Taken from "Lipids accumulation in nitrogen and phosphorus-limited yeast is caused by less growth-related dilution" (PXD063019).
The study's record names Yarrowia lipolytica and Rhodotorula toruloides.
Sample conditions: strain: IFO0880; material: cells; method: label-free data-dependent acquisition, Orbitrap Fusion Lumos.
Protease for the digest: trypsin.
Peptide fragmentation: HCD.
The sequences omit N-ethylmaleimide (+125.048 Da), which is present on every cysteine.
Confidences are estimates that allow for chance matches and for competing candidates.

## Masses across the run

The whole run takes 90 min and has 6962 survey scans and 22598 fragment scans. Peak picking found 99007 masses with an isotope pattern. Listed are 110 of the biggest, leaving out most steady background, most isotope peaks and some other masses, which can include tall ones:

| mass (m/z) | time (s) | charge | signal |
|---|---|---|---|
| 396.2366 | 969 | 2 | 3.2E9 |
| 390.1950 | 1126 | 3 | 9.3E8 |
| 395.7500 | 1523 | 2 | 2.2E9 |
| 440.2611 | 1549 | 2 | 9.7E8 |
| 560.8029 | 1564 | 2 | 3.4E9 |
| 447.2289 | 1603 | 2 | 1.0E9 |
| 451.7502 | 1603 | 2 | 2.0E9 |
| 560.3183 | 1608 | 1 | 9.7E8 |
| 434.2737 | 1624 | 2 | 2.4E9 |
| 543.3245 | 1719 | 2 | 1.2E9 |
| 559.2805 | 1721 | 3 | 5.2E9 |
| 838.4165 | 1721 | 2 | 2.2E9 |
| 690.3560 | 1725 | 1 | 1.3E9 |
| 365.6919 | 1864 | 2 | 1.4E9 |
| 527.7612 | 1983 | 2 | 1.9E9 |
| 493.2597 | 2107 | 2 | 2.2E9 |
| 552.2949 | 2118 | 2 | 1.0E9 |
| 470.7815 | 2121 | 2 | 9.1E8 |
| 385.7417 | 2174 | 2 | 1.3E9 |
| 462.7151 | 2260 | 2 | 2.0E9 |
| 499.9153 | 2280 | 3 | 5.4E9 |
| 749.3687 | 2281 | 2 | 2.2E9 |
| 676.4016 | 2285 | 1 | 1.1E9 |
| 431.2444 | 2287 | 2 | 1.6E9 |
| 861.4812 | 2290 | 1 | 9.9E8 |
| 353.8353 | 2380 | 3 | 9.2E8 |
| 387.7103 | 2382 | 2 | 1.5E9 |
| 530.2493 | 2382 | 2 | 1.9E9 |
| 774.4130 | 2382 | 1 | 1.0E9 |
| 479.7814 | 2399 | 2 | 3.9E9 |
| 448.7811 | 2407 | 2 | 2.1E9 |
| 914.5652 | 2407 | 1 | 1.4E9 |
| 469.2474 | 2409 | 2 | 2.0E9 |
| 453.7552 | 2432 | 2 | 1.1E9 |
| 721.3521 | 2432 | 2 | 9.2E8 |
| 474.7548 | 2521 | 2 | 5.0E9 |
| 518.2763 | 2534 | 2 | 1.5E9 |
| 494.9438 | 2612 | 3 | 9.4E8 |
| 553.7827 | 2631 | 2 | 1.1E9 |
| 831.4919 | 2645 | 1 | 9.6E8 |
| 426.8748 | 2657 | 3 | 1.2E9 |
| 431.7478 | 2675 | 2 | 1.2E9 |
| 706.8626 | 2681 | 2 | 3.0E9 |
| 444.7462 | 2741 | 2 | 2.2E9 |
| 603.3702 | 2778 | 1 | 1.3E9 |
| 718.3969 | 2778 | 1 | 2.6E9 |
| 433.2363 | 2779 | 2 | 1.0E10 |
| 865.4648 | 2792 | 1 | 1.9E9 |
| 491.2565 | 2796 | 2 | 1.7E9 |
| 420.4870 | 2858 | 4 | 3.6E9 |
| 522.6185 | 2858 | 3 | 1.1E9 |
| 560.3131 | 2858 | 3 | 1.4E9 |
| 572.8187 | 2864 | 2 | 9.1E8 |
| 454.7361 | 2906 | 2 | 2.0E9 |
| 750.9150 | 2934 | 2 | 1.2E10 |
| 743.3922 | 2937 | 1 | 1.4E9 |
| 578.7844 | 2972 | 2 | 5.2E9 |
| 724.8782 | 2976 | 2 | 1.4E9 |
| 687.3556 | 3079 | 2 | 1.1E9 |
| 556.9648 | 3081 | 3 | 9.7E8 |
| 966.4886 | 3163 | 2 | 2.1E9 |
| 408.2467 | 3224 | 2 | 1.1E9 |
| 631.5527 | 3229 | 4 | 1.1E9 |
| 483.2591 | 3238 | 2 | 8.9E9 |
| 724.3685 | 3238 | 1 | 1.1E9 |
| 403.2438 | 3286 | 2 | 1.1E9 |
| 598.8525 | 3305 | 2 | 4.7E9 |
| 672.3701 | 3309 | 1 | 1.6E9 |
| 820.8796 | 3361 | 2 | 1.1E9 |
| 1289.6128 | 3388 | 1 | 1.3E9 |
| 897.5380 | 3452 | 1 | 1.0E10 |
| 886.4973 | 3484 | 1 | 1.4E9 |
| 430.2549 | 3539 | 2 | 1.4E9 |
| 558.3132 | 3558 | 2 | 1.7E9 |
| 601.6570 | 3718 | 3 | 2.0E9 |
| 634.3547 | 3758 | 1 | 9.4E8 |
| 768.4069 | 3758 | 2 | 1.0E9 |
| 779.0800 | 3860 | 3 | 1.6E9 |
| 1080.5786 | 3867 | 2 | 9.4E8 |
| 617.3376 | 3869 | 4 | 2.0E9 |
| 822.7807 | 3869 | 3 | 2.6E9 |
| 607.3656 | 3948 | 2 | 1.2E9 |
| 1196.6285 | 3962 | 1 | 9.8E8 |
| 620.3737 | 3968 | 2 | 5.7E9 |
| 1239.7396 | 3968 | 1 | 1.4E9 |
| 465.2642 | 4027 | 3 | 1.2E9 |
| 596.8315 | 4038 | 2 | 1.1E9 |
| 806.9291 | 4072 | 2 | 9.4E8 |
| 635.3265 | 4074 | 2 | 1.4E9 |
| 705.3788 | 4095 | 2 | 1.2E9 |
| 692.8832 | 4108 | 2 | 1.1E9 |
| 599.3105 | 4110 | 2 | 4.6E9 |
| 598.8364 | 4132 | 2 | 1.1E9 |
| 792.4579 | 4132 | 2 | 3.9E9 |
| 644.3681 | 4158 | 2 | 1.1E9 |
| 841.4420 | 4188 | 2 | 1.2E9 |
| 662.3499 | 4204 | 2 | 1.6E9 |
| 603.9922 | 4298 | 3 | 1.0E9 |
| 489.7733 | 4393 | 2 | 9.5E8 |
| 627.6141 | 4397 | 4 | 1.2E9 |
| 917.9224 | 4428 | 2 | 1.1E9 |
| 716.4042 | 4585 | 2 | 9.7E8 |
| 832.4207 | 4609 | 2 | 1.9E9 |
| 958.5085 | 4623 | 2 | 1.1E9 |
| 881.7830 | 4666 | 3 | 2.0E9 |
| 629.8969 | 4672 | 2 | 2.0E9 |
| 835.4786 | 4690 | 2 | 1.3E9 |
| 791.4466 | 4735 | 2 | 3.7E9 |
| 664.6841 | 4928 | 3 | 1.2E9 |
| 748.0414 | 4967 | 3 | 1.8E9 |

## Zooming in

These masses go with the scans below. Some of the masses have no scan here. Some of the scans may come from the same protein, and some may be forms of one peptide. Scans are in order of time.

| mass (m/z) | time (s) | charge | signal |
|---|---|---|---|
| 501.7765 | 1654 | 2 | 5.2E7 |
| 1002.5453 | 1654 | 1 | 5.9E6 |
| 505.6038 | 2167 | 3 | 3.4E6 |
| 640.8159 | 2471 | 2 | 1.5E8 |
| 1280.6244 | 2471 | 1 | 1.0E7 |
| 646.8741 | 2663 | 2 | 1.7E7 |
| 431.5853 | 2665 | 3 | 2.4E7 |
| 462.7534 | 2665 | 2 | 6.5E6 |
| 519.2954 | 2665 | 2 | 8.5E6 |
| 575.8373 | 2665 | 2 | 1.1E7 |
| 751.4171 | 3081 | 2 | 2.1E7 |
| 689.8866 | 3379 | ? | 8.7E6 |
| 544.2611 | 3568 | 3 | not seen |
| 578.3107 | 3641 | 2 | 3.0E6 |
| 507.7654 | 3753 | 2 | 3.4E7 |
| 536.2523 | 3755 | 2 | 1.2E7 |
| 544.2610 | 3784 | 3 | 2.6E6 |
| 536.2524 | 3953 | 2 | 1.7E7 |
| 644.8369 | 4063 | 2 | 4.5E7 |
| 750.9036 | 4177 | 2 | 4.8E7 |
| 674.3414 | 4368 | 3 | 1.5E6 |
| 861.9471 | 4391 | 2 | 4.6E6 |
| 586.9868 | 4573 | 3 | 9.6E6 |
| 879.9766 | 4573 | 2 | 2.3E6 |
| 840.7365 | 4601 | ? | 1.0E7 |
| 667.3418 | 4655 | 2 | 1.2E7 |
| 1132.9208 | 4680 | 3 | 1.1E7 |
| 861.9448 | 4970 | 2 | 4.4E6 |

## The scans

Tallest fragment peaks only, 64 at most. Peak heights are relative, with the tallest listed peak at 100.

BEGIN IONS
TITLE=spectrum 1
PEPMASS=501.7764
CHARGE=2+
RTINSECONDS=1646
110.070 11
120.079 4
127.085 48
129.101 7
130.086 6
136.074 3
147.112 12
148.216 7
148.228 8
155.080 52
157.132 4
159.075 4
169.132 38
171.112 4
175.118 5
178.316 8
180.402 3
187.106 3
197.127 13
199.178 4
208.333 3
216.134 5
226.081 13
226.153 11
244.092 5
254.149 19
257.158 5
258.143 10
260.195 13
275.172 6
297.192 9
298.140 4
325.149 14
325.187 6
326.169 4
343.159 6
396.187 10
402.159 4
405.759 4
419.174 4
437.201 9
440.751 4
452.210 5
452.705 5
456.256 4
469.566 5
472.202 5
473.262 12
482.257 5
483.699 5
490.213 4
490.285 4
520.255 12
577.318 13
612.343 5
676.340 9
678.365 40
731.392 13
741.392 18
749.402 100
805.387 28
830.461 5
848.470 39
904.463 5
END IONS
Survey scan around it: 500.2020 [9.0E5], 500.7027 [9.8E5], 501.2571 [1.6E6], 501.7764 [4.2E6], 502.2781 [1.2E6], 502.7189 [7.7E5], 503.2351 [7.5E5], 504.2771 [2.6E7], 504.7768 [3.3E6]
Candidates:
1. GPVATSTEIK: 99%
From: Armadillo-type fold (FGENESH: predicted gene_17.100, A0A0K3CVP4)
Peaks accounted for: y7 749.40 | b2 155.08 | a2 127.09 | y6 678.37 | y8 848.47 | int. PV-CO 169.13 | b3 254.15 | int. PV 197.13 | y2 260.20 | y5 577.32 | y7-H2O 731.39 | y9(2+) 473.26 | y1 147.11 | a3 226.15 | a4 297.19 | y1-H2O 129.10 | b4 325.19 | y1-NH3 130.09 | y8-H2O 830.46 | y4 490.29 | int. VA 171.11 | int. TSTE 419.17

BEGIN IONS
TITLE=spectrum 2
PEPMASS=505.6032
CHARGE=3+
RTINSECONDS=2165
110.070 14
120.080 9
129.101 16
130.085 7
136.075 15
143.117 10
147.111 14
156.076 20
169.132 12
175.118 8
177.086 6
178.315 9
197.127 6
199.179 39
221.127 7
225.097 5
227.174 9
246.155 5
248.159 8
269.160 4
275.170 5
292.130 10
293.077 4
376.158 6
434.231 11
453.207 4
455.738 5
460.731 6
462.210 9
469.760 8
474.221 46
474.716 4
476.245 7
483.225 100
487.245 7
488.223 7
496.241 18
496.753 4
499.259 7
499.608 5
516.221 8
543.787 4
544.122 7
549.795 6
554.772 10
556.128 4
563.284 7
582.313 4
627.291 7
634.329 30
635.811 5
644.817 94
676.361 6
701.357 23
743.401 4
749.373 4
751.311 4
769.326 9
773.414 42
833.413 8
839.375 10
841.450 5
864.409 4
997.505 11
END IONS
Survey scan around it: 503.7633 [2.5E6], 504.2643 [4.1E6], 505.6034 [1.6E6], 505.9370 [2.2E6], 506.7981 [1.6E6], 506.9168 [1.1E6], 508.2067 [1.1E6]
Candidates:
1. LLYQSHPSLSGGAGK: 99%
From: BY PROTMAP: gi|647397974|emb|CDR41467.1| RHTO0S06e02124g1_1 [Rhodosporidium toruloides] (FGENESH: predicted gene_2.88, A0A0K3C870)
Peaks accounted for: y13(2+) 644.82 | y9 773.41 | a2 199.18 | y14(2+) 701.36 | y1-H2O 129.10 | immonium Y 136.08 | y1 147.11 | immonium H 110.07 | y11 997.51 | y12-NH3(2+) 554.77 | b2 227.17 | int. YQSH 516.22 | y11(2+) 499.26 | y1-NH3 130.09 | y6 476.25 | y12(2+) 563.28 | y8 676.36 | y10(2+) 455.74 | y3 275.17 | y13-H2O(2+) 635.81

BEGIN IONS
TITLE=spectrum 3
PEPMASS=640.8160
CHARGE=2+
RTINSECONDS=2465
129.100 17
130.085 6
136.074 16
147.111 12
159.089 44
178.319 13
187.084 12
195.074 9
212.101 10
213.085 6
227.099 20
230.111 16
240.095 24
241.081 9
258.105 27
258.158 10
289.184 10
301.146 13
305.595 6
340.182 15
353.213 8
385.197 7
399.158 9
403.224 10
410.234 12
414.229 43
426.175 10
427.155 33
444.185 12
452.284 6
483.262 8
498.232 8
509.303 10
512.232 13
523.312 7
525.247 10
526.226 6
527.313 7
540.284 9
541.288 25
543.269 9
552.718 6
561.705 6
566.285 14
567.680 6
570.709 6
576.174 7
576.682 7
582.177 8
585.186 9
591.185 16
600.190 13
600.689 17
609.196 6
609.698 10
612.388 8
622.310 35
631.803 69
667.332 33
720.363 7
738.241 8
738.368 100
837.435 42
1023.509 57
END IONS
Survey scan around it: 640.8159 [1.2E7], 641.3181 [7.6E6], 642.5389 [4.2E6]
Candidates:
1. QEWVATYNAAK: 99%
From: chitin deacetylase (FGENESH: predicted gene_1.83, A0A0K3C6E6)
Peaks accounted for: y7 738.37 | parent-H2O(2+) 631.80 | y9 1023.51 | immonium W 159.09 | y8 837.44 | b3-NH3 427.16 | y6 667.33 | b2 258.11 | b2-H2O 240.10 | y1-H2O 129.10 | a2 230.11 | immonium Y 136.07 | y5 566.29 | b3 444.19 | y1 147.11 | b3-H2O 426.18 | y3 289.18 | y4 403.22 | b2-NH3 241.08 | y7-H2O 720.36 | y1-NH3 130.09 | b4-NH3 526.23

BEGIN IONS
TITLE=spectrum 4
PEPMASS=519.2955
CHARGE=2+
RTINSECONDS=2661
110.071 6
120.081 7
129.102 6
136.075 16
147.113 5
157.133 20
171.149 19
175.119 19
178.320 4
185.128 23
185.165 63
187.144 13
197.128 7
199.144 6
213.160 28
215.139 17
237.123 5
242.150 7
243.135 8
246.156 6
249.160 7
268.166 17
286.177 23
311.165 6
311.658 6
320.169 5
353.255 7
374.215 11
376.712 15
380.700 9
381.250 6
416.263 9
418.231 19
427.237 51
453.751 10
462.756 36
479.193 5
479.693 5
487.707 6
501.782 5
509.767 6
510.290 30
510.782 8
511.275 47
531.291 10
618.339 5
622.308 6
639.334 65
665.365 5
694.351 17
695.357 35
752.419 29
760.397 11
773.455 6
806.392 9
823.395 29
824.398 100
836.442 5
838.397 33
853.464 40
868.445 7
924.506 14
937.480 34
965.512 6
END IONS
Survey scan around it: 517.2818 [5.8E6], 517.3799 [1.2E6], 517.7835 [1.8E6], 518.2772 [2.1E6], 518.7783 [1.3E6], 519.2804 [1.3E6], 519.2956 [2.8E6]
Candidates:
1. LATIQHQAR: 99%
From: P-loop containing nucleoside triphosphate hydrolase protein (FGENESH: predicted gene_9.292, A0A0K3CKU9)
Peaks accounted for: y5 639.33 | y7(2+) 427.24 | y4 511.28 | y7 853.46 | y8(2+) 462.76 | parent-H2O(2+) 510.29 | y6 752.42 | b2 185.13 | b3 286.18 | a2 157.13 | y7-H2O(2+) 418.23 | y1 175.12 | b3-H2O 268.17 | int. TI 215.14 | y6(2+) 376.71 | y8 924.51 | int. TI-CO 187.14 | y3 374.22 | y8-H2O(2+) 453.75 | parent-NH3(2+) 510.78 | int. IQ 242.15 | int. TI-H2O 197.13 | b4-H2O 381.25 | y5-NH3 622.31 | y2 246.16 | immonium H 110.07 | y5-NH3(2+) 311.66 | y5(2+) 320.17 | y7-NH3 836.44

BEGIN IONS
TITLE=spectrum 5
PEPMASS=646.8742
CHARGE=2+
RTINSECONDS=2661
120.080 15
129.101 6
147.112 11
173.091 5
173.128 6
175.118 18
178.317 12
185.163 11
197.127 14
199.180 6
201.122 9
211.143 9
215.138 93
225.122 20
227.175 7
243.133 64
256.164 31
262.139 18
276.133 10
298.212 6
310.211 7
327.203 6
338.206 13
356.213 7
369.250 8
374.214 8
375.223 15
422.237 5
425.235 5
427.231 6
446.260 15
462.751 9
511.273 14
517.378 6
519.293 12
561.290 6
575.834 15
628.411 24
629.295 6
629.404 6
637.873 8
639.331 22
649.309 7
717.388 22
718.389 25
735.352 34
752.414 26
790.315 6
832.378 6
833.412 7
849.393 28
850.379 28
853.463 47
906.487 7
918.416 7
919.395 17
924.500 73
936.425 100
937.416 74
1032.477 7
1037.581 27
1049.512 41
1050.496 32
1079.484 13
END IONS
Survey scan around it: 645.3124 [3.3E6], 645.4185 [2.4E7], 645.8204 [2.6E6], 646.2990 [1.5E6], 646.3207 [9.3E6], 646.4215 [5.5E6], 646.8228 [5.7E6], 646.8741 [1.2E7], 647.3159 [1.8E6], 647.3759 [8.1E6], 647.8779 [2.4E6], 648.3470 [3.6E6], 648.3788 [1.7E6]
Against scan 4, the neutral mass is about 255.16 Da heavier. The two peak together, so the shorter may have broken off the longer in the ion source. Shared peaks include that scan's y3, y4, y5, y6, y7, y7(2+), y8 and y8(2+).
Candidates:
1. AALLATIQHQAR: 99%
From: P-loop containing nucleoside triphosphate hydrolase protein (FGENESH: predicted gene_9.292, A0A0K3CKU9)
Peaks accounted for: y8 924.50 | y7 853.46 | b3 256.16 | y9 1037.58 | y6 752.41 | y5 639.33 | y1 175.12 | y10(2+) 575.83 | y4 511.27 | y9(2+) 519.29 | y8(2+) 462.75 | y3 374.21 | parent-H2O(2+) 637.87 | b4 369.25 | y8-H2O 906.49 | y7(2+) 427.23 | int. ALL 298.21

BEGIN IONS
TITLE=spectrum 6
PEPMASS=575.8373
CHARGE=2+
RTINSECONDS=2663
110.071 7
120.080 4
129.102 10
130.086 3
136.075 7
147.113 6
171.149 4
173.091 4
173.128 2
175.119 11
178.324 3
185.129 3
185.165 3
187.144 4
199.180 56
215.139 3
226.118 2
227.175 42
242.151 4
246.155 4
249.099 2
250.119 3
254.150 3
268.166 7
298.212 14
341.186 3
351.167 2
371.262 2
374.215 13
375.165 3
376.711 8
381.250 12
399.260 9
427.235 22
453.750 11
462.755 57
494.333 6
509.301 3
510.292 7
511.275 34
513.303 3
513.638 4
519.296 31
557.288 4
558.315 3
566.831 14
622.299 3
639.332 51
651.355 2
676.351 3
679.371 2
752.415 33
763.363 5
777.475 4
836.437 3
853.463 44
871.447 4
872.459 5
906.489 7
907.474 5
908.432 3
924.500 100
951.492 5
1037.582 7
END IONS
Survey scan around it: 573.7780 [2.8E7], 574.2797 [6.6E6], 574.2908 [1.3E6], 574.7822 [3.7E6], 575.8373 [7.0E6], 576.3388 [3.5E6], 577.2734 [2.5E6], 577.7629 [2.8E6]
Compared with scan 4, the neutral mass is about 113.08 Da heavier. The two peak together, so the shorter may have broken off the longer in the ion source. Shared peaks include that scan's y4, y5, y6, y6(2+), y7, y7(2+), y8 and y8(2+). Moved by the same mass: scan 4's b2 to 298.21 (b3 here), b3 to 399.26 (b4 here).
Candidates:
1. LLATIQHQAR: 99%
From: P-loop containing nucleoside triphosphate hydrolase protein (FGENESH: predicted gene_9.292, A0A0K3CKU9)
Peaks accounted for: y8 924.50 | y8(2+) 462.76 | a2 199.18 | y5 639.33 | y7 853.46 | b2 227.18 | y4 511.28 | y6 752.42 | y9(2+) 519.30 | y7(2+) 427.24 | b3 298.21 | parent-H2O(2+) 566.83 | y3 374.22 | b4-H2O 381.25 | y8-H2O(2+) 453.75 | y1 175.12 | b4 399.26 | y6(2+) 376.71 | y9 1037.58 | y8-H2O 906.49 | y9-H2O(2+) 510.29 | immonium H 110.07 | b5-H2O 494.33 | y8-NH3 907.47 | int. AT 173.09 | int. IQ 242.15 | y2 246.16 | int. TI-CO 187.14 | y7-NH3 836.44 | int. TI 215.14 | int. LA 185.13 | y5-NH3 622.30 | a4 371.26

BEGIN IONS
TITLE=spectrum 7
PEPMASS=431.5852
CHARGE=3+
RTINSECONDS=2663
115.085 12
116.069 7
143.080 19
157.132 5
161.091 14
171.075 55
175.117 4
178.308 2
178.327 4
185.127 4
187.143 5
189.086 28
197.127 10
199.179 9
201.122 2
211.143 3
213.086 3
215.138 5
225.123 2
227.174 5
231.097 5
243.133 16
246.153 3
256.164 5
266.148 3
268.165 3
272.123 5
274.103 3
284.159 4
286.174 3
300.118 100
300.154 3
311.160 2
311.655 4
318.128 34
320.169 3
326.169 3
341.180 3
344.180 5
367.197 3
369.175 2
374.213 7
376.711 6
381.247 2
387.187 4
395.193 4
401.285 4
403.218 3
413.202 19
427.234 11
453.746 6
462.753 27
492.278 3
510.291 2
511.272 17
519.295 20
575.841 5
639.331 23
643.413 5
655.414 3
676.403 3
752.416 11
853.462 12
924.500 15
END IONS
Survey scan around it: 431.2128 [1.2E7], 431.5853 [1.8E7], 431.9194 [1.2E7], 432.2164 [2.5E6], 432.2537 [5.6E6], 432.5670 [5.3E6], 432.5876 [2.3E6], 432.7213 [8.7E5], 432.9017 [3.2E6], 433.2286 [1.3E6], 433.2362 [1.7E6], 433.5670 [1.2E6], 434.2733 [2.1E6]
The same neutral mass as scan 5, in a different charge state and at about the same time. Recurring here: that scan's y5, y6, y7, y7(2+), y8, y8(2+), y9(2+) and y10(2+).
Candidates:
1. AALLATIQHQAR: 99%
From: P-loop containing nucleoside triphosphate hydrolase protein (FGENESH: predicted gene_9.292, A0A0K3CKU9)
Peaks accounted for: y8(2+) 462.75 | y5 639.33 | y9(2+) 519.30 | b2 143.08 | y4 511.27 | y8 924.50 | a2 115.09 | y7 853.46 | y6 752.42 | y7(2+) 427.23 | y3 374.21 | y8-H2O(2+) 453.75 | y6(2+) 376.71 | b3 256.16 | y10(2+) 575.84 | y5-NH3(2+) 311.66 | y1 175.12 | y2 246.15 | int. LAT-H2O 268.17 | y5(2+) 320.17 | int. LAT 286.17 | y9-H2O(2+) 510.29

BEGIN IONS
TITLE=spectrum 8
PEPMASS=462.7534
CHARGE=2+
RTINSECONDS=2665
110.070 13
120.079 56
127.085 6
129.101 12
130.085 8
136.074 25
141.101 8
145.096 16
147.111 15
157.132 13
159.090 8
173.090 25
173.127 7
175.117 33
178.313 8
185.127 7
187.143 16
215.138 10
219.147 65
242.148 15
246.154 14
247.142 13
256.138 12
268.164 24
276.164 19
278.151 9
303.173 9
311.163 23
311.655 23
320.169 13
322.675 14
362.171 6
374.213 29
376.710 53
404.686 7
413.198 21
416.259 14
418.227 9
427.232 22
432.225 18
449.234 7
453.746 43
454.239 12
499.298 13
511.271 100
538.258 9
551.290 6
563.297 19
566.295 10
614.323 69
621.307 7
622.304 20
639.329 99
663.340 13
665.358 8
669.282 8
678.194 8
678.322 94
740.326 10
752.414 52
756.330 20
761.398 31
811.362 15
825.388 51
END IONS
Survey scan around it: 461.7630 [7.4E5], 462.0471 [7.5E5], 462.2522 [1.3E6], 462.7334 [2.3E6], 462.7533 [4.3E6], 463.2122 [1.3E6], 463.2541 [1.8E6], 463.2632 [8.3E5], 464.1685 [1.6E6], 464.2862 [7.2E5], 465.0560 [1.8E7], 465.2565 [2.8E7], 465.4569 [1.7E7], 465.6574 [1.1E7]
Relative to scan 4, this peptide measures about 113.08 Da lighter. The two peak together, so the shorter may have broken off the longer in the ion source. Shared peaks include scan 4's y2, y3, y4, y5, y5(2+), y6, y6(2+) and y7(2+). Shifted by that mass: scan 4's b3 to 173.09 (b2 here).
Candidates:
1. ATIQHQAR: 99%
From: P-loop containing nucleoside triphosphate hydrolase protein (FGENESH: predicted gene_9.292, A0A0K3CKU9)
Peaks accounted for: y4 511.27 | y5 639.33 | y6(2+) 376.71 | y6 752.41 | parent-H2O(2+) 453.75 | y1 175.12 | y3 374.21 | b2 173.09 | b3-H2O 268.16 | y5-NH3(2+) 311.66 | y7(2+) 427.23 | y5-NH3 622.30 | a2 145.10 | int. TI-CO 187.14 | int. IQ 242.15 | y2 246.15 | immonium H 110.07 | y5(2+) 320.17 | parent-NH3(2+) 454.24 | y4(2+) 256.14 | int. TI 215.14 | y7-H2O(2+) 418.23 | b5 551.29

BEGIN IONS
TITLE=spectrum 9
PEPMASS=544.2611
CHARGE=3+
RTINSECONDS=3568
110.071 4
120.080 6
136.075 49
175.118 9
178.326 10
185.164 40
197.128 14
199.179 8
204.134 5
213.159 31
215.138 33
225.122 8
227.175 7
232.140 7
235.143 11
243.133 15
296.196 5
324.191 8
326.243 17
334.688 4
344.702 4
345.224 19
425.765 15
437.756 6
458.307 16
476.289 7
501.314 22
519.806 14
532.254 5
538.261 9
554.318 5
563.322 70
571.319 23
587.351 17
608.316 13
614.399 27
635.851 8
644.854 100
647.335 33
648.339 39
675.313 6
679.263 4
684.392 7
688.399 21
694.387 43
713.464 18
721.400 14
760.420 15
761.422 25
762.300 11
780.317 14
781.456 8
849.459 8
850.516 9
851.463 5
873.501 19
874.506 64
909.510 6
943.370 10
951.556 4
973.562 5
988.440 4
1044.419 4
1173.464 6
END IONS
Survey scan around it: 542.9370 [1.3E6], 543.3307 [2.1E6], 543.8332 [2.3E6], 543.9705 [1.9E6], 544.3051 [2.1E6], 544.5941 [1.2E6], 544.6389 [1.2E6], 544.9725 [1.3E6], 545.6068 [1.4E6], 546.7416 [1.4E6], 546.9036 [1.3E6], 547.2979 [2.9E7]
Candidates:
1. EDRDYTYTELLGR: 99%
From: BY PROTMAP: gi|647397974|emb|CDR41467.1| RHTO0S06e02124g1_1 [Rhodosporidium toruloides] (FGENESH: predicted gene_2.88, A0A0K3C870)
Peaks accounted for: immonium Y 136.08 | y6 688.40 | y3 345.22 | y5 587.35 | y4 458.31 | b6 780.32 | b6-H2O 762.30 | b7 943.37 | y1 175.12 | parent-H2O(3+) 538.26 | y2 232.14 | b9 1173.46 | y7 851.46 | b8 1044.42 | y6(2+) 344.70 | b5 679.26
Likely also present: RVVSEPLQLSQAFR, charge 3, m/z 543.97; its peaks: b5 571.32 | y5 608.32 | y6 721.40 | b7 781.46 | y7 849.46 | b8 909.51

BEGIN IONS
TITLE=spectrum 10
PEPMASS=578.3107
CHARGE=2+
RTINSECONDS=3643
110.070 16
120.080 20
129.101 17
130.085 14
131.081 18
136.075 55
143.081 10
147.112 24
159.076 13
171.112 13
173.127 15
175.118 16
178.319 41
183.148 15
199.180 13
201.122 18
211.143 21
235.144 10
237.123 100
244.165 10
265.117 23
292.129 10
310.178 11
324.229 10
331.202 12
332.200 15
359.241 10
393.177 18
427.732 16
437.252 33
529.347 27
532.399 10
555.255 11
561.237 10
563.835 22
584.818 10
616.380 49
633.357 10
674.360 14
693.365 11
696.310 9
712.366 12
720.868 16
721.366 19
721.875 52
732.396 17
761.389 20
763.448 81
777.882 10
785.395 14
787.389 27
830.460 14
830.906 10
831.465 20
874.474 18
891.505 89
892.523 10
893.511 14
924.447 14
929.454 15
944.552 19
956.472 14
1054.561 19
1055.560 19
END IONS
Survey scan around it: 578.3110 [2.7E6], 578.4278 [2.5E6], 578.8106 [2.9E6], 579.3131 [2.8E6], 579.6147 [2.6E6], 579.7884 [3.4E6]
Candidates:
1. TYQFSGLAIR: 99%
From: Fungal specific transcription factor domain-domain containing protein (FGENESH: predicted gene_11.131, A0A0K3CJF2)
Peaks accounted for: a2 237.12 | y8 891.51 | y7 763.45 | immonium Y 136.08 | y6 616.38 | y8-H2O(2+) 437.25 | y5 529.35 | b2 265.12 | immonium F 120.08 | y9 isotope 1055.56 | y9 1054.56 | y8-NH3 874.47 | b3 393.18 | y1 175.12 | int. GL 171.11 | int. YQ 292.13 | y3 359.24

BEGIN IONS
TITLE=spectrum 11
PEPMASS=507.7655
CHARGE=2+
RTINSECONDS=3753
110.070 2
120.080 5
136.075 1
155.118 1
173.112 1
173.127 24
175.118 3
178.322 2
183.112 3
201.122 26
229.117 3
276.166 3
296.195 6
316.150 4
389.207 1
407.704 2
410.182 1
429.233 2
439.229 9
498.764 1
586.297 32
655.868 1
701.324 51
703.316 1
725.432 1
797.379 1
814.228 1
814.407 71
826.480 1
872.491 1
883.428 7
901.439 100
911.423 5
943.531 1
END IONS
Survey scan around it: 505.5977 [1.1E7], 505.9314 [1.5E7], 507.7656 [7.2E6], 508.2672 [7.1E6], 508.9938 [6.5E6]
Candidates:
1. ISLDFYTR: 99%
From: lactoylglutathione lyase (RHTO0S_06e06810g, A0A061AX78)
Peaks accounted for: y7 901.44 | y6 814.41 | y5 701.32 | y4 586.30 | b2 201.12 | a2 173.13 | y3 439.23 | y7-H2O 883.43 | b3-H2O 296.20 | immonium F 120.08 | int. SLD 316.15 | b2-H2O 183.11 | y2 276.17 | int. LD 229.12 | y1 175.12 | b4 429.23 | y6(2+) 407.70 | immonium Y 136.08 | y6-NH3 797.38 | parent-H2O(2+) 498.76

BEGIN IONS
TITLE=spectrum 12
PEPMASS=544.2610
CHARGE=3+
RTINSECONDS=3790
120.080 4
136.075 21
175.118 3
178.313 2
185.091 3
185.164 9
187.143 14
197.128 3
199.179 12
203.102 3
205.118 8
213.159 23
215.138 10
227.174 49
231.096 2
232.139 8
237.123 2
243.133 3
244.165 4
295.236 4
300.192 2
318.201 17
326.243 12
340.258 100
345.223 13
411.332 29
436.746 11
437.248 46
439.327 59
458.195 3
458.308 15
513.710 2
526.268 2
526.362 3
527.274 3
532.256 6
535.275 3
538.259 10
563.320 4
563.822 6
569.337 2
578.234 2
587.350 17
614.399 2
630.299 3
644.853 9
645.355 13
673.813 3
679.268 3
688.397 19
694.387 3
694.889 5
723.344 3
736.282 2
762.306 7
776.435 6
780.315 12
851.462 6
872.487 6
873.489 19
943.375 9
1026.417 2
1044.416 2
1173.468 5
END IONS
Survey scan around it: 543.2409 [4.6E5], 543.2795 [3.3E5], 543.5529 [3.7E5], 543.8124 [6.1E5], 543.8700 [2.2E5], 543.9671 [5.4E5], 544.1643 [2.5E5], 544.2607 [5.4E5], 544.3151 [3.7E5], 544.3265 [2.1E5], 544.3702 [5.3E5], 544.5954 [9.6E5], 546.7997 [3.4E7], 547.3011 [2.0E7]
The same precursor as scan 9, but 4 min later. Shared peaks include that scan's b9, y1, y2, y3, y4, y5, y6 and y7.
Candidates:
1. EDRDYTYTELLGR: 99%
From: BY PROTMAP: gi|647397974|emb|CDR41467.1| RHTO0S06e02124g1_1 [Rhodosporidium toruloides] (FGENESH: predicted gene_2.88, A0A0K3C870)
Peaks accounted for: immonium Y 136.08 | y6 688.40 | y5 587.35 | y4 458.31 | y3 345.22 | b6 780.32 | parent-H2O(3+) 538.26 | b7 943.38 | y2 232.14 | b6-H2O 762.31 | y7 851.46 | b9 1173.47 | y1 175.12 | b5 679.27 | b8 1044.42 | y5-H2O 569.34 | b8-H2O(2+) 513.71 | b8-H2O 1026.42 | b9-H2O(2+) 578.23

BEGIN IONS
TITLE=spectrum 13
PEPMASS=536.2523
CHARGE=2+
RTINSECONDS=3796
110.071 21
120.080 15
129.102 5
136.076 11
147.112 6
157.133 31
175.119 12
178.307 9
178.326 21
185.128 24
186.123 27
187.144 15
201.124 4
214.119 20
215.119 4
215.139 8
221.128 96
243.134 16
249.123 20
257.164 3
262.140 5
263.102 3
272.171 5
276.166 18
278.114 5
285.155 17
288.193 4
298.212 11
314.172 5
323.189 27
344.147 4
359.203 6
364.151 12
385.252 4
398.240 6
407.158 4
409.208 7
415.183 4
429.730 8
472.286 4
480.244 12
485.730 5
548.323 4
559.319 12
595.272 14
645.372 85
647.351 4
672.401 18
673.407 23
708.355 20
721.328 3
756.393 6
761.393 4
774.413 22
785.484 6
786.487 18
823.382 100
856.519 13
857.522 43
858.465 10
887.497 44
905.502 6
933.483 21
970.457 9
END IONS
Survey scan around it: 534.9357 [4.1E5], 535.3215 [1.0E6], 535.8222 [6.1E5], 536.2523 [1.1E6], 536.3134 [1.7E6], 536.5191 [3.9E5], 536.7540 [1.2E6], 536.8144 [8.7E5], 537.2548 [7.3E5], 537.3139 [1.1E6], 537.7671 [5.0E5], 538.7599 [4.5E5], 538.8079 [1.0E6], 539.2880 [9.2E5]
Candidates:
1. TFDLDAFDK: 99%
From: BY PROTMAP: gi|647397974|emb|CDR41467.1| RHTO0S06e02124g1_1 [Rhodosporidium toruloides] (FGENESH: predicted gene_2.88, A0A0K3C870)
Peaks accounted for: y7 823.38 | a2 221.13 | y6 708.36 | b2 249.12 | immonium F 120.08 | y5 595.27 | b3 364.15 | y4 480.24 | y8 970.46 | y3 409.21 | y1 147.11 | y2 262.14 | y1-H2O 129.10 | y8(2+) 485.73 | int. DLDA 415.18 | int. DLD 344.15
Likely also present: AILEPYLPR, charge 2, m/z 536.31; its peaks: y1 175.12 | b2 185.13 | y2 272.17 | b3 298.21 | y4 548.32 | y5 645.37 | y6 774.41 | y7 887.50

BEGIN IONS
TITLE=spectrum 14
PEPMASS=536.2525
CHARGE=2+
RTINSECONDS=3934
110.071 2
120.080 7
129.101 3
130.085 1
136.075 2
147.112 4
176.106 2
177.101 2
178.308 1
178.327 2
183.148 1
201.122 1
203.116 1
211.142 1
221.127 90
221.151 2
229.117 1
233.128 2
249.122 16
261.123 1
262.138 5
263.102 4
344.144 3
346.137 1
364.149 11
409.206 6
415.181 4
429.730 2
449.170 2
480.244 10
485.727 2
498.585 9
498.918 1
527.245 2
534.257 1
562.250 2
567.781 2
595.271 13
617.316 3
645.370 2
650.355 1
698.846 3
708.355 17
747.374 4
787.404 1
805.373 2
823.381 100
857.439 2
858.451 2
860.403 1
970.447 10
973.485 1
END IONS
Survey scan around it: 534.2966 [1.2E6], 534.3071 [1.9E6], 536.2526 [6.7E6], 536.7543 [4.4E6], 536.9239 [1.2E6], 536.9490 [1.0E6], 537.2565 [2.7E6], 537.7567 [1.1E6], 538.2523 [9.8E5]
The same precursor as scan 13, but 2 min later. Shared peaks include that scan's y2, y3, y4, y5, y6, y7, y8 and y8(2+).
Candidates:
1. TFDLDAFDK: 99%
From: BY PROTMAP: gi|647397974|emb|CDR41467.1| RHTO0S06e02124g1_1 [Rhodosporidium toruloides] (FGENESH: predicted gene_2.88, A0A0K3C870)
Peaks accounted for: y7 823.38 | a2 221.13 | y6 708.36 | b2 249.12 | y5 595.27 | b3 364.15 | y8 970.45 | y4 480.24 | immonium F 120.08 | y3 409.21 | y2 262.14 | y1 147.11 | int. DLDA 415.18 | int. FD 263.10 | int. DLD 344.14 | y1-H2O 129.10 | parent-H2O(2+) 527.25 | y8(2+) 485.73 | y7-H2O 805.37 | int. DL-CO 201.12 | int. DL 229.12 | y1-NH3 130.09 | b3-H2O 346.14

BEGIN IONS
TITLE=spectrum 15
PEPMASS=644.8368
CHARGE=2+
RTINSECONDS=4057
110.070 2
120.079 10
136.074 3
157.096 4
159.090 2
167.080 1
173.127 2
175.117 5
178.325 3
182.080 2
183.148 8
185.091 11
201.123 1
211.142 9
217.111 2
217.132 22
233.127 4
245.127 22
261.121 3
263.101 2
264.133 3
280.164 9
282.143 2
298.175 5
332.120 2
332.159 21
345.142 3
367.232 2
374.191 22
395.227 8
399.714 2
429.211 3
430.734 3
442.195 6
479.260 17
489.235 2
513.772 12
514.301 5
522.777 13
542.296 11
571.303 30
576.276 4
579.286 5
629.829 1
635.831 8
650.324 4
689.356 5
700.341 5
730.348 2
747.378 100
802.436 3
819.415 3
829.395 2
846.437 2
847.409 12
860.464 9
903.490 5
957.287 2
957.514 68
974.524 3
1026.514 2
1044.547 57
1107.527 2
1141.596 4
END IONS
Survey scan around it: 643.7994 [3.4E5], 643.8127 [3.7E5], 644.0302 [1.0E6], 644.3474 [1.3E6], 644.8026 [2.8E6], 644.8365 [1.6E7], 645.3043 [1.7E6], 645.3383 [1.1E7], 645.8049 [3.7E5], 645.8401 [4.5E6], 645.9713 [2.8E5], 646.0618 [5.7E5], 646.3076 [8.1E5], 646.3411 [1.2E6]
Candidates:
1. FPSPLPAGAFER: 99%
From: Armadillo-type fold (FGENESH: predicted gene_17.100, A0A0K3CVP4)
Peaks accounted for: y7 747.38 | y9 957.51 | y10 1044.55 | y11(2+) 571.30 | a2 217.13 | b2 245.13 | y7(2+) 374.19 | b3 332.16 | y9(2+) 479.26 | y10(2+) 522.78 | y10-H2O(2+) 513.77 | int. PS 185.09 | b5 542.30 | immonium F 120.08 | int. SPL-H2O 280.16 | y8 860.46 | int. PL 211.14 | int. PSPL 395.23 | parent-H2O(2+) 635.83 | int. PL-CO 183.15 | a5 514.30 | y1 175.12 | y5 579.29 | int. SPL 298.18 | y6 650.32 | int. PS-CO 157.10 | y11 1141.60 | y8(2+) 430.73 | int. PSP-H2O 264.13 | b4 429.21 | int. PSP 282.14 | y7-NH3 730.35 | int. PS-H2O 167.08
Likely also present: VDVATILSAGADR, charge 2, m/z 644.35; its peaks: y6 576.28 | y7 689.36 | y8 802.44 | y9 903.49 | y10 974.52

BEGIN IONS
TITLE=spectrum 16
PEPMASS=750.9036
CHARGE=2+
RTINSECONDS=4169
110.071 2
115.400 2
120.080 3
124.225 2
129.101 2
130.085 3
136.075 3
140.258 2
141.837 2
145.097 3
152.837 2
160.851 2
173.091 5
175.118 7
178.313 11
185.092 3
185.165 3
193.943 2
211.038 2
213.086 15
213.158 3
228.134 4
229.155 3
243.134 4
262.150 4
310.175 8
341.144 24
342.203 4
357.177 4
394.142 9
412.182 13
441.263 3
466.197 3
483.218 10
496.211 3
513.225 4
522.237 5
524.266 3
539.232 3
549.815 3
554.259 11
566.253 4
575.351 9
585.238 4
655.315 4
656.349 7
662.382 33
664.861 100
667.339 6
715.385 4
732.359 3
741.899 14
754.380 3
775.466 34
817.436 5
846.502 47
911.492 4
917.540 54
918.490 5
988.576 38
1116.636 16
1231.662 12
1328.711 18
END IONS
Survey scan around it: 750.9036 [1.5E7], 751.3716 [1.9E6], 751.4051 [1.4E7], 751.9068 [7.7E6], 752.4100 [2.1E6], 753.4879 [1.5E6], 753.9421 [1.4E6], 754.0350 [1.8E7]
Candidates:
1. ATPDQAAAISSLLSR: 99%
From: P-loop containing nucleoside triphosphate hydrolase protein (FGENESH: predicted gene_9.292, A0A0K3CKU9)
Peaks accounted for: y13(2+) 664.86 | y9 917.54 | y8 846.50 | y10 988.58 | y7 775.47 | y6 662.38 | int. PDQ 341.14 | y13 1328.71 | y11 1116.64 | int. PD 213.09 | parent-H2O(2+) 741.90 | int. PDQA 412.18 | y12 1231.66 | int. PDQAAA 554.26 | int. PDQAA 483.22 | y5 575.35 | y1 175.12 | y13-NH3(2+) 656.35 | b2 173.09 | y14(2+) 715.39 | y2 262.15 | b5 513.23 | b6-H2O 566.25 | a2 145.10 | y11-H2O(2+) 549.82 | int. PD-CO 185.09

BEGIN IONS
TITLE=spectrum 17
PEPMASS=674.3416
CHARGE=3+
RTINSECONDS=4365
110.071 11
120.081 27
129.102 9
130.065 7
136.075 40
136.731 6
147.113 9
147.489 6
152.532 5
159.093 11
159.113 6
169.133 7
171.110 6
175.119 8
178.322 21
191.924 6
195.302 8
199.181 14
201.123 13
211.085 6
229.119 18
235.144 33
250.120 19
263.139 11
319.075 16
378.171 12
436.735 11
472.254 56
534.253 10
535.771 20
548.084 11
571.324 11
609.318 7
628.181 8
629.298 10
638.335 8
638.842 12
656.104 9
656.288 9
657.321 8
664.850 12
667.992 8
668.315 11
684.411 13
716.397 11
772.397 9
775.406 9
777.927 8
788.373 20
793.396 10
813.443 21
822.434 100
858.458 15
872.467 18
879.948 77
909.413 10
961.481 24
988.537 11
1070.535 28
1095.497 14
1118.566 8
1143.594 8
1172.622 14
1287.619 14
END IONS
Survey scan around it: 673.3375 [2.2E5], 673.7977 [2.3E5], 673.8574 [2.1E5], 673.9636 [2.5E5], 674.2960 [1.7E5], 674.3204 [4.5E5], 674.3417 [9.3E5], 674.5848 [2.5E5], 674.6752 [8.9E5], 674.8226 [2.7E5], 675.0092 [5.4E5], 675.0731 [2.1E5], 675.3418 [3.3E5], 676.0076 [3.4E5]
Candidates:
1. VYDPDRYWIEIVPNGGK: 99%
From: lactoylglutathione lyase (RHTO0S_06e06810g, A0A061AX78)
Peaks accounted for: y14(2+) 822.43 | y15(2+) 879.95 | y5 472.25 | immonium Y 136.08 | a2 235.14 | y16(2+) 961.48 | y8 813.44 | b8 1095.50 | y7 684.41 | b3 378.17 | y11(2+) isotope 638.84 | immonium W 159.09 | b2 263.14 | y6 571.32 | y12(2+) 716.40 | b7 909.41 | y1-H2O 129.10 | y1 147.11 | y11(2+) 638.34

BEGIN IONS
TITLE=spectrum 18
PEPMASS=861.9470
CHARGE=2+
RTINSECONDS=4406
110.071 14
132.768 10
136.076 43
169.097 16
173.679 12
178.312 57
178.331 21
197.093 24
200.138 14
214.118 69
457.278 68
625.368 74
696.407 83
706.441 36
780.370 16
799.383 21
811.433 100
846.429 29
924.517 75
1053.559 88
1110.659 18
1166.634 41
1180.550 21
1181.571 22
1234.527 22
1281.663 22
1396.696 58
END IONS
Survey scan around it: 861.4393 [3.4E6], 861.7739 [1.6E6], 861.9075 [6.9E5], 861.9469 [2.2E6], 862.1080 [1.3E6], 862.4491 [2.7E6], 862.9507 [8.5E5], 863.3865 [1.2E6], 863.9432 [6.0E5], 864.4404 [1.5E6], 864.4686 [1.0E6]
Candidates:
1. VNLDDLELDAPAPAAAK: 99%
From: BY PROTMAP: gi|647397974|emb|CDR41467.1| RHTO0S06e02124g1_1 [Rhodosporidium toruloides] (FGENESH: predicted gene_2.88, A0A0K3C870)
Peaks accounted for: y9 811.43 | y11 1053.56 | y8 696.41 | y10 924.52 | y7 625.37 | b2 214.12 | y5 457.28 | y14 1396.70 | y12 1166.63 | b2-NH3 197.09 | y13 1281.66 | b7 799.38 | int. AP 169.10 | y2-H2O 200.14

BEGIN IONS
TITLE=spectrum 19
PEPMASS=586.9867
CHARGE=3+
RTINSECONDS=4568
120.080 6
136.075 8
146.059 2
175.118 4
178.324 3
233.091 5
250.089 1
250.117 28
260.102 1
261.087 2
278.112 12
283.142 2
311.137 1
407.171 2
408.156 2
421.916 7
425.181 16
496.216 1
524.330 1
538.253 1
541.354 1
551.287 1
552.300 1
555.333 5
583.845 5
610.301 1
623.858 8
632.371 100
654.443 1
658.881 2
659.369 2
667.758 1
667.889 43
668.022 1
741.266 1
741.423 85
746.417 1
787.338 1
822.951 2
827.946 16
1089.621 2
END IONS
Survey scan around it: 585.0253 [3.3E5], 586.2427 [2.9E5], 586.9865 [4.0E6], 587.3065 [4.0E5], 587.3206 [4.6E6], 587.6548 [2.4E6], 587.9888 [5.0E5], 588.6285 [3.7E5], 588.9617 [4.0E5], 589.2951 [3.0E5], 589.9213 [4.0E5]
Candidates:
1. NYFAPGPMNILPLRR: 99%
From: Fungal specific transcription factor domain-domain containing protein (FGENESH: predicted gene_11.131, A0A0K3CJF2)
Peaks accounted for: y11(2+) 632.37 | y13(2+) 741.42 | y12(2+) 667.89 | a2 250.12 | b3 425.18 | b2 278.11 | immonium Y 136.08 | y11-NH3(2+) 623.86 | immonium F 120.08 | y10(2+) 583.85 | y9(2+) 555.33 | y1 175.12 | b3-NH3 408.16 | y12-NH3(2+) 659.37 | y14(2+) 822.95 | int. YF-CO 283.14 | b3-H2O 407.17 | b2-NH3 261.09 | b4 496.22 | y4 541.35 | b2-H2O 260.10 | int. YF 311.14 | y4-NH3 524.33 | int. PGPMNI 610.30 | y5 654.44

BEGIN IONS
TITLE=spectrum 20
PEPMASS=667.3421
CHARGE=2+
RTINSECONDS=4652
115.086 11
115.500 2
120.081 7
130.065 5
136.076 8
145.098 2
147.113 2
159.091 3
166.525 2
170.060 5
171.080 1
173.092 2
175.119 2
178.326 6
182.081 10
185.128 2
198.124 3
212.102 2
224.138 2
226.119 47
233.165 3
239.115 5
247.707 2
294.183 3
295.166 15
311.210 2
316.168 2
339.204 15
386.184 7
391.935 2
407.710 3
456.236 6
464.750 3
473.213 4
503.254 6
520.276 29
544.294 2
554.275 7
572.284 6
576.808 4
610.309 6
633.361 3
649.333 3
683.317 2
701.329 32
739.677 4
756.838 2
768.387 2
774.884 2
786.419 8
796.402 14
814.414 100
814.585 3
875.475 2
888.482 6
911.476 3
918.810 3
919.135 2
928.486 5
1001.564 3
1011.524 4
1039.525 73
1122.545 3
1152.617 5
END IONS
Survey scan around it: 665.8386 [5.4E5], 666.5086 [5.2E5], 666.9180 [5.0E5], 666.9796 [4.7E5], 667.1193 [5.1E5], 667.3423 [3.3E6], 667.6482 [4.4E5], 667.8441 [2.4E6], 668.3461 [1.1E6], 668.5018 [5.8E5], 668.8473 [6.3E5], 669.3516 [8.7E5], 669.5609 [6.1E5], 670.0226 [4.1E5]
Candidates:
1. THFSVELPQIY: 99%
From: BY PROTMAP: gi|472583032|gb|EMS20694.1| C-4 methylsterol oxidase [Rhodosporidium toruloides NP11] gi|647396633|emb|CDR39072.1| RHTO0S04e00650g1_1 [Rhodosporidium toruloides] (FGENESH: predicted gene_9.330, A0A0K3CJL0)
Peaks accounted for: b7 814.41 | b9 1039.53 | int. PQ 226.12 | b6 701.33 | y4 520.28 | y2 295.17 | int. LPQ 339.20 | b7-H2O 796.40 | y1 182.08 | a7 786.42 | immonium Y 136.08 | b5-H2O 554.28 | immonium F 120.08 | b3 386.18 | y4-NH3 503.25 | b5 572.28 | b8(2+) 456.24 | b10 1152.62 | b2 239.12 | b10(2+) 576.81 | b4 473.21 | a9 1011.52 | int. PQ-CO 198.12 | b7(2+) 407.71 | y5 633.36 | b6-H2O 683.32

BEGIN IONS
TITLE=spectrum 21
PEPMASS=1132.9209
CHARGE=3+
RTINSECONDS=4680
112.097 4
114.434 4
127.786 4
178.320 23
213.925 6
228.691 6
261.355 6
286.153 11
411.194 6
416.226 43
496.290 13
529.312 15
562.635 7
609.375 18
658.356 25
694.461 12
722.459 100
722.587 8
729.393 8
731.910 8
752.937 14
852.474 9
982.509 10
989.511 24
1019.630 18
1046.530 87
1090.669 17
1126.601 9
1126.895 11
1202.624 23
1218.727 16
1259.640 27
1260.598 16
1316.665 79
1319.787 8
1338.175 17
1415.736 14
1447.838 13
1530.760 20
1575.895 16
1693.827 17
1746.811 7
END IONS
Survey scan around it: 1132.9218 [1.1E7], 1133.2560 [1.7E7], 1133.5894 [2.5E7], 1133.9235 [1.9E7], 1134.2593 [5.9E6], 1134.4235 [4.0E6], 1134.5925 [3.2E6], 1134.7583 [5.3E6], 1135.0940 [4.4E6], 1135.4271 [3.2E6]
Candidates:
1. REPILLPSIAQTQGAQYDVGGGVGPYAEIGPSR: 99%
From: Fungal specific transcription factor domain-domain containing protein (FGENESH: predicted gene_11.131, A0A0K3CJF2)
Peaks accounted for: b6 722.46 | y10 1046.53 | y14 1316.67 | y4 416.23 | y13 1259.64 | y6 658.36 | y9 989.51 | y12 1202.62 | y16 1530.76 | b5 609.38 | b9 1019.63 | b10 1090.67 | y27(2+) 1338.18 | y17 1693.83 | b15 1575.90 | b11 1218.73 | y5 529.31 | b14(2+) 752.94 | y15 1415.74 | b4 496.29 | b13 1447.84 | a6 694.46 | b2 286.15 | b22(2+) 1126.60 | b16(2+) 852.47 | y7 729.39 | b12 1319.79

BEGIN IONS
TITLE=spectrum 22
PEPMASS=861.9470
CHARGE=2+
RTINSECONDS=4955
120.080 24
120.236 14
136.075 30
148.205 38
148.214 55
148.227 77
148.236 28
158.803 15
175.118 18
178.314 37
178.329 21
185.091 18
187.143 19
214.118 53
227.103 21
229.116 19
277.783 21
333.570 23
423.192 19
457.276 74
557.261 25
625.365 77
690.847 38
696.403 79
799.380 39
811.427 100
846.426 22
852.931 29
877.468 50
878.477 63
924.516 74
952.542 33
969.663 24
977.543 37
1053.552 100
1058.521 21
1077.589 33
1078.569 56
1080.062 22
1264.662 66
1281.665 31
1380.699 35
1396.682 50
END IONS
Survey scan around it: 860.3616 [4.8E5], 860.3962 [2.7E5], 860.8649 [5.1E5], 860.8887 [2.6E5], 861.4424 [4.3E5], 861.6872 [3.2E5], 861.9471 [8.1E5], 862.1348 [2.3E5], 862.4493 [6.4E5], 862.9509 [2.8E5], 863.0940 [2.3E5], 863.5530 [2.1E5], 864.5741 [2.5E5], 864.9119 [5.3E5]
Same precursor as scan 18, but 9 min later. Shared peaks include that scan's y5, y7, y8, y9, y10, y11, y13 and y14.
Candidates:
1. VNLDDLELDAPAPAAAK: 99%
From: BY PROTMAP: gi|647397974|emb|CDR41467.1| RHTO0S06e02124g1_1 [Rhodosporidium toruloides] (FGENESH: predicted gene_2.88, A0A0K3C870)
Peaks accounted for: y9 811.43 | y11 1053.55 | y8 696.40 | y7 625.37 | y10 924.52 | y5 457.28 | b2 214.12 | y14 1396.68 | b7 799.38 | y13 1281.67 | parent-H2O(2+) 852.93 | b5 557.26 | int. LD 229.12

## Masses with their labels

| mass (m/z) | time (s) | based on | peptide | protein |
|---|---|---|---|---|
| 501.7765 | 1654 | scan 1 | GPVATSTEIK | Armadillo-type fold (A0A0K3CVP4) |
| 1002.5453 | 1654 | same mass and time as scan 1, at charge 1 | GPVATSTEIK | Armadillo-type fold (A0A0K3CVP4) |
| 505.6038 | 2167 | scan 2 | LLYQSHPSLSGGAGK | BY PROTMAP: gi|647397974|emb|CDR41467.1| RHTO0S06e02124g1_1 [Rhodosporidium toruloides] (A0A0K3C870) |
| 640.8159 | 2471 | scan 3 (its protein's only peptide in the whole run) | QEWVATYNAAK | chitin deacetylase (A0A0K3C6E6) (rests on one peptide) |
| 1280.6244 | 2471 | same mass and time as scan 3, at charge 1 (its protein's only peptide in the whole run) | QEWVATYNAAK | chitin deacetylase (A0A0K3C6E6) (rests on one peptide) |
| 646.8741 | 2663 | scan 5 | AALLATIQHQAR | P-loop containing nucleoside triphosphate hydrolase protein (A0A0K3CKU9) |
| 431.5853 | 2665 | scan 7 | AALLATIQHQAR | P-loop containing nucleoside triphosphate hydrolase protein (A0A0K3CKU9) |
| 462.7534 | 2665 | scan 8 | ATIQHQAR | P-loop containing nucleoside triphosphate hydrolase protein (A0A0K3CKU9) |
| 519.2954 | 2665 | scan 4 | LATIQHQAR | P-loop containing nucleoside triphosphate hydrolase protein (A0A0K3CKU9) |
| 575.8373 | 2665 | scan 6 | LLATIQHQAR | P-loop containing nucleoside triphosphate hydrolase protein (A0A0K3CKU9) |
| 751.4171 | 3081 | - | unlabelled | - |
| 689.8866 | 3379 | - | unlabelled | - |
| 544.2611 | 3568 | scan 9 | EDRDYTYTELLGR | BY PROTMAP: gi|647397974|emb|CDR41467.1| RHTO0S06e02124g1_1 [Rhodosporidium toruloides] (A0A0K3C870) |
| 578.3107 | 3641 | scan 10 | TYQFSGLAIR | Fungal specific transcription factor domain-domain containing protein (A0A0K3CJF2) |
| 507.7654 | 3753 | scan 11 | ISLDFYTR | lactoylglutathione lyase (A0A061AX78) |
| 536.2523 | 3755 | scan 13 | TFDLDAFDK | BY PROTMAP: gi|647397974|emb|CDR41467.1| RHTO0S06e02124g1_1 [Rhodosporidium toruloides] (A0A0K3C870) |
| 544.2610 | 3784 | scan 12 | EDRDYTYTELLGR | BY PROTMAP: gi|647397974|emb|CDR41467.1| RHTO0S06e02124g1_1 [Rhodosporidium toruloides] (A0A0K3C870) |
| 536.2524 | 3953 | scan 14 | TFDLDAFDK | BY PROTMAP: gi|647397974|emb|CDR41467.1| RHTO0S06e02124g1_1 [Rhodosporidium toruloides] (A0A0K3C870) |
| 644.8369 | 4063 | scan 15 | FPSPLPAGAFER | Armadillo-type fold (A0A0K3CVP4) |
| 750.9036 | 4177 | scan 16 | ATPDQAAAISSLLSR | P-loop containing nucleoside triphosphate hydrolase protein (A0A0K3CKU9) |
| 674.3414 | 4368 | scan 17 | VYDPDRYWIEIVPNGGK | lactoylglutathione lyase (A0A061AX78) |
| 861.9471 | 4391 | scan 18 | VNLDDLELDAPAPAAAK | BY PROTMAP: gi|647397974|emb|CDR41467.1| RHTO0S06e02124g1_1 [Rhodosporidium toruloides] (A0A0K3C870) |
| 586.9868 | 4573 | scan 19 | NYFAPGPMNILPLRR | Fungal specific transcription factor domain-domain containing protein (A0A0K3CJF2) |
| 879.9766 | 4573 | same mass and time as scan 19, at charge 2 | NYFAPGPMNILPLRR | Fungal specific transcription factor domain-domain containing protein (A0A0K3CJF2) |
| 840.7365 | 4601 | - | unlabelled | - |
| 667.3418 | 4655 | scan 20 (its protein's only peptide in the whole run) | THFSVELPQIY | BY PROTMAP: gi|472583032|gb|EMS20694.1| C-4 methylsterol oxidase [Rhodosporidium toruloides NP11] gi|647396633|emb|CDR39072.1| RHTO0S04e00650g1_1 [Rhodosporidium toruloides] (A0A0K3CJL0) (rests on one peptide) |
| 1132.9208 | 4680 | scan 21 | REPILLPSIAQTQGAQYDVGGGVGPYAEIGPSR | Fungal specific transcription factor domain-domain containing protein (A0A0K3CJF2) |
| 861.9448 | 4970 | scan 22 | VNLDDLELDAPAPAAAK | BY PROTMAP: gi|647397974|emb|CDR41467.1| RHTO0S06e02124g1_1 [Rhodosporidium toruloides] (A0A0K3C870) |

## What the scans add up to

- Scans 1 and 15: 2 peptides of Armadillo-type fold (FGENESH: predicted gene_17.100, A0A0K3CVP4). These scans cover residues 79-88 and 687-698 of its 1058 residues.
- Scans 2, 9, 12, 13, 14, 18 and 22: 4 peptides of BY PROTMAP: gi|647397974|emb|CDR41467.1| RHTO0S06e02124g1_1 [Rhodosporidium toruloides] (FGENESH: predicted gene_2.88, A0A0K3C870). These scans cover residues 25-41, 127-135, 212-224 and 228-242 of its 374 residues.
- Scans 4, 5, 6, 7, 8 and 16: 5 peptides of P-loop containing nucleoside triphosphate hydrolase protein (FGENESH: predicted gene_9.292, A0A0K3CKU9). These scans cover residues 86-97 and 457-471 of its 570 residues.
- Scans 10, 19 and 21: 3 peptides of Fungal specific transcription factor domain-domain containing protein (FGENESH: predicted gene_11.131, A0A0K3CJF2). These scans cover residues 259-291, 486-500 and 623-632 of its 1159 residues.
- Scans 11 and 17: 2 peptides of lactoylglutathione lyase (RHTO0S_06e06810g, A0A061AX78). These scans cover residues 9-16 and 128-144 of its 155 residues.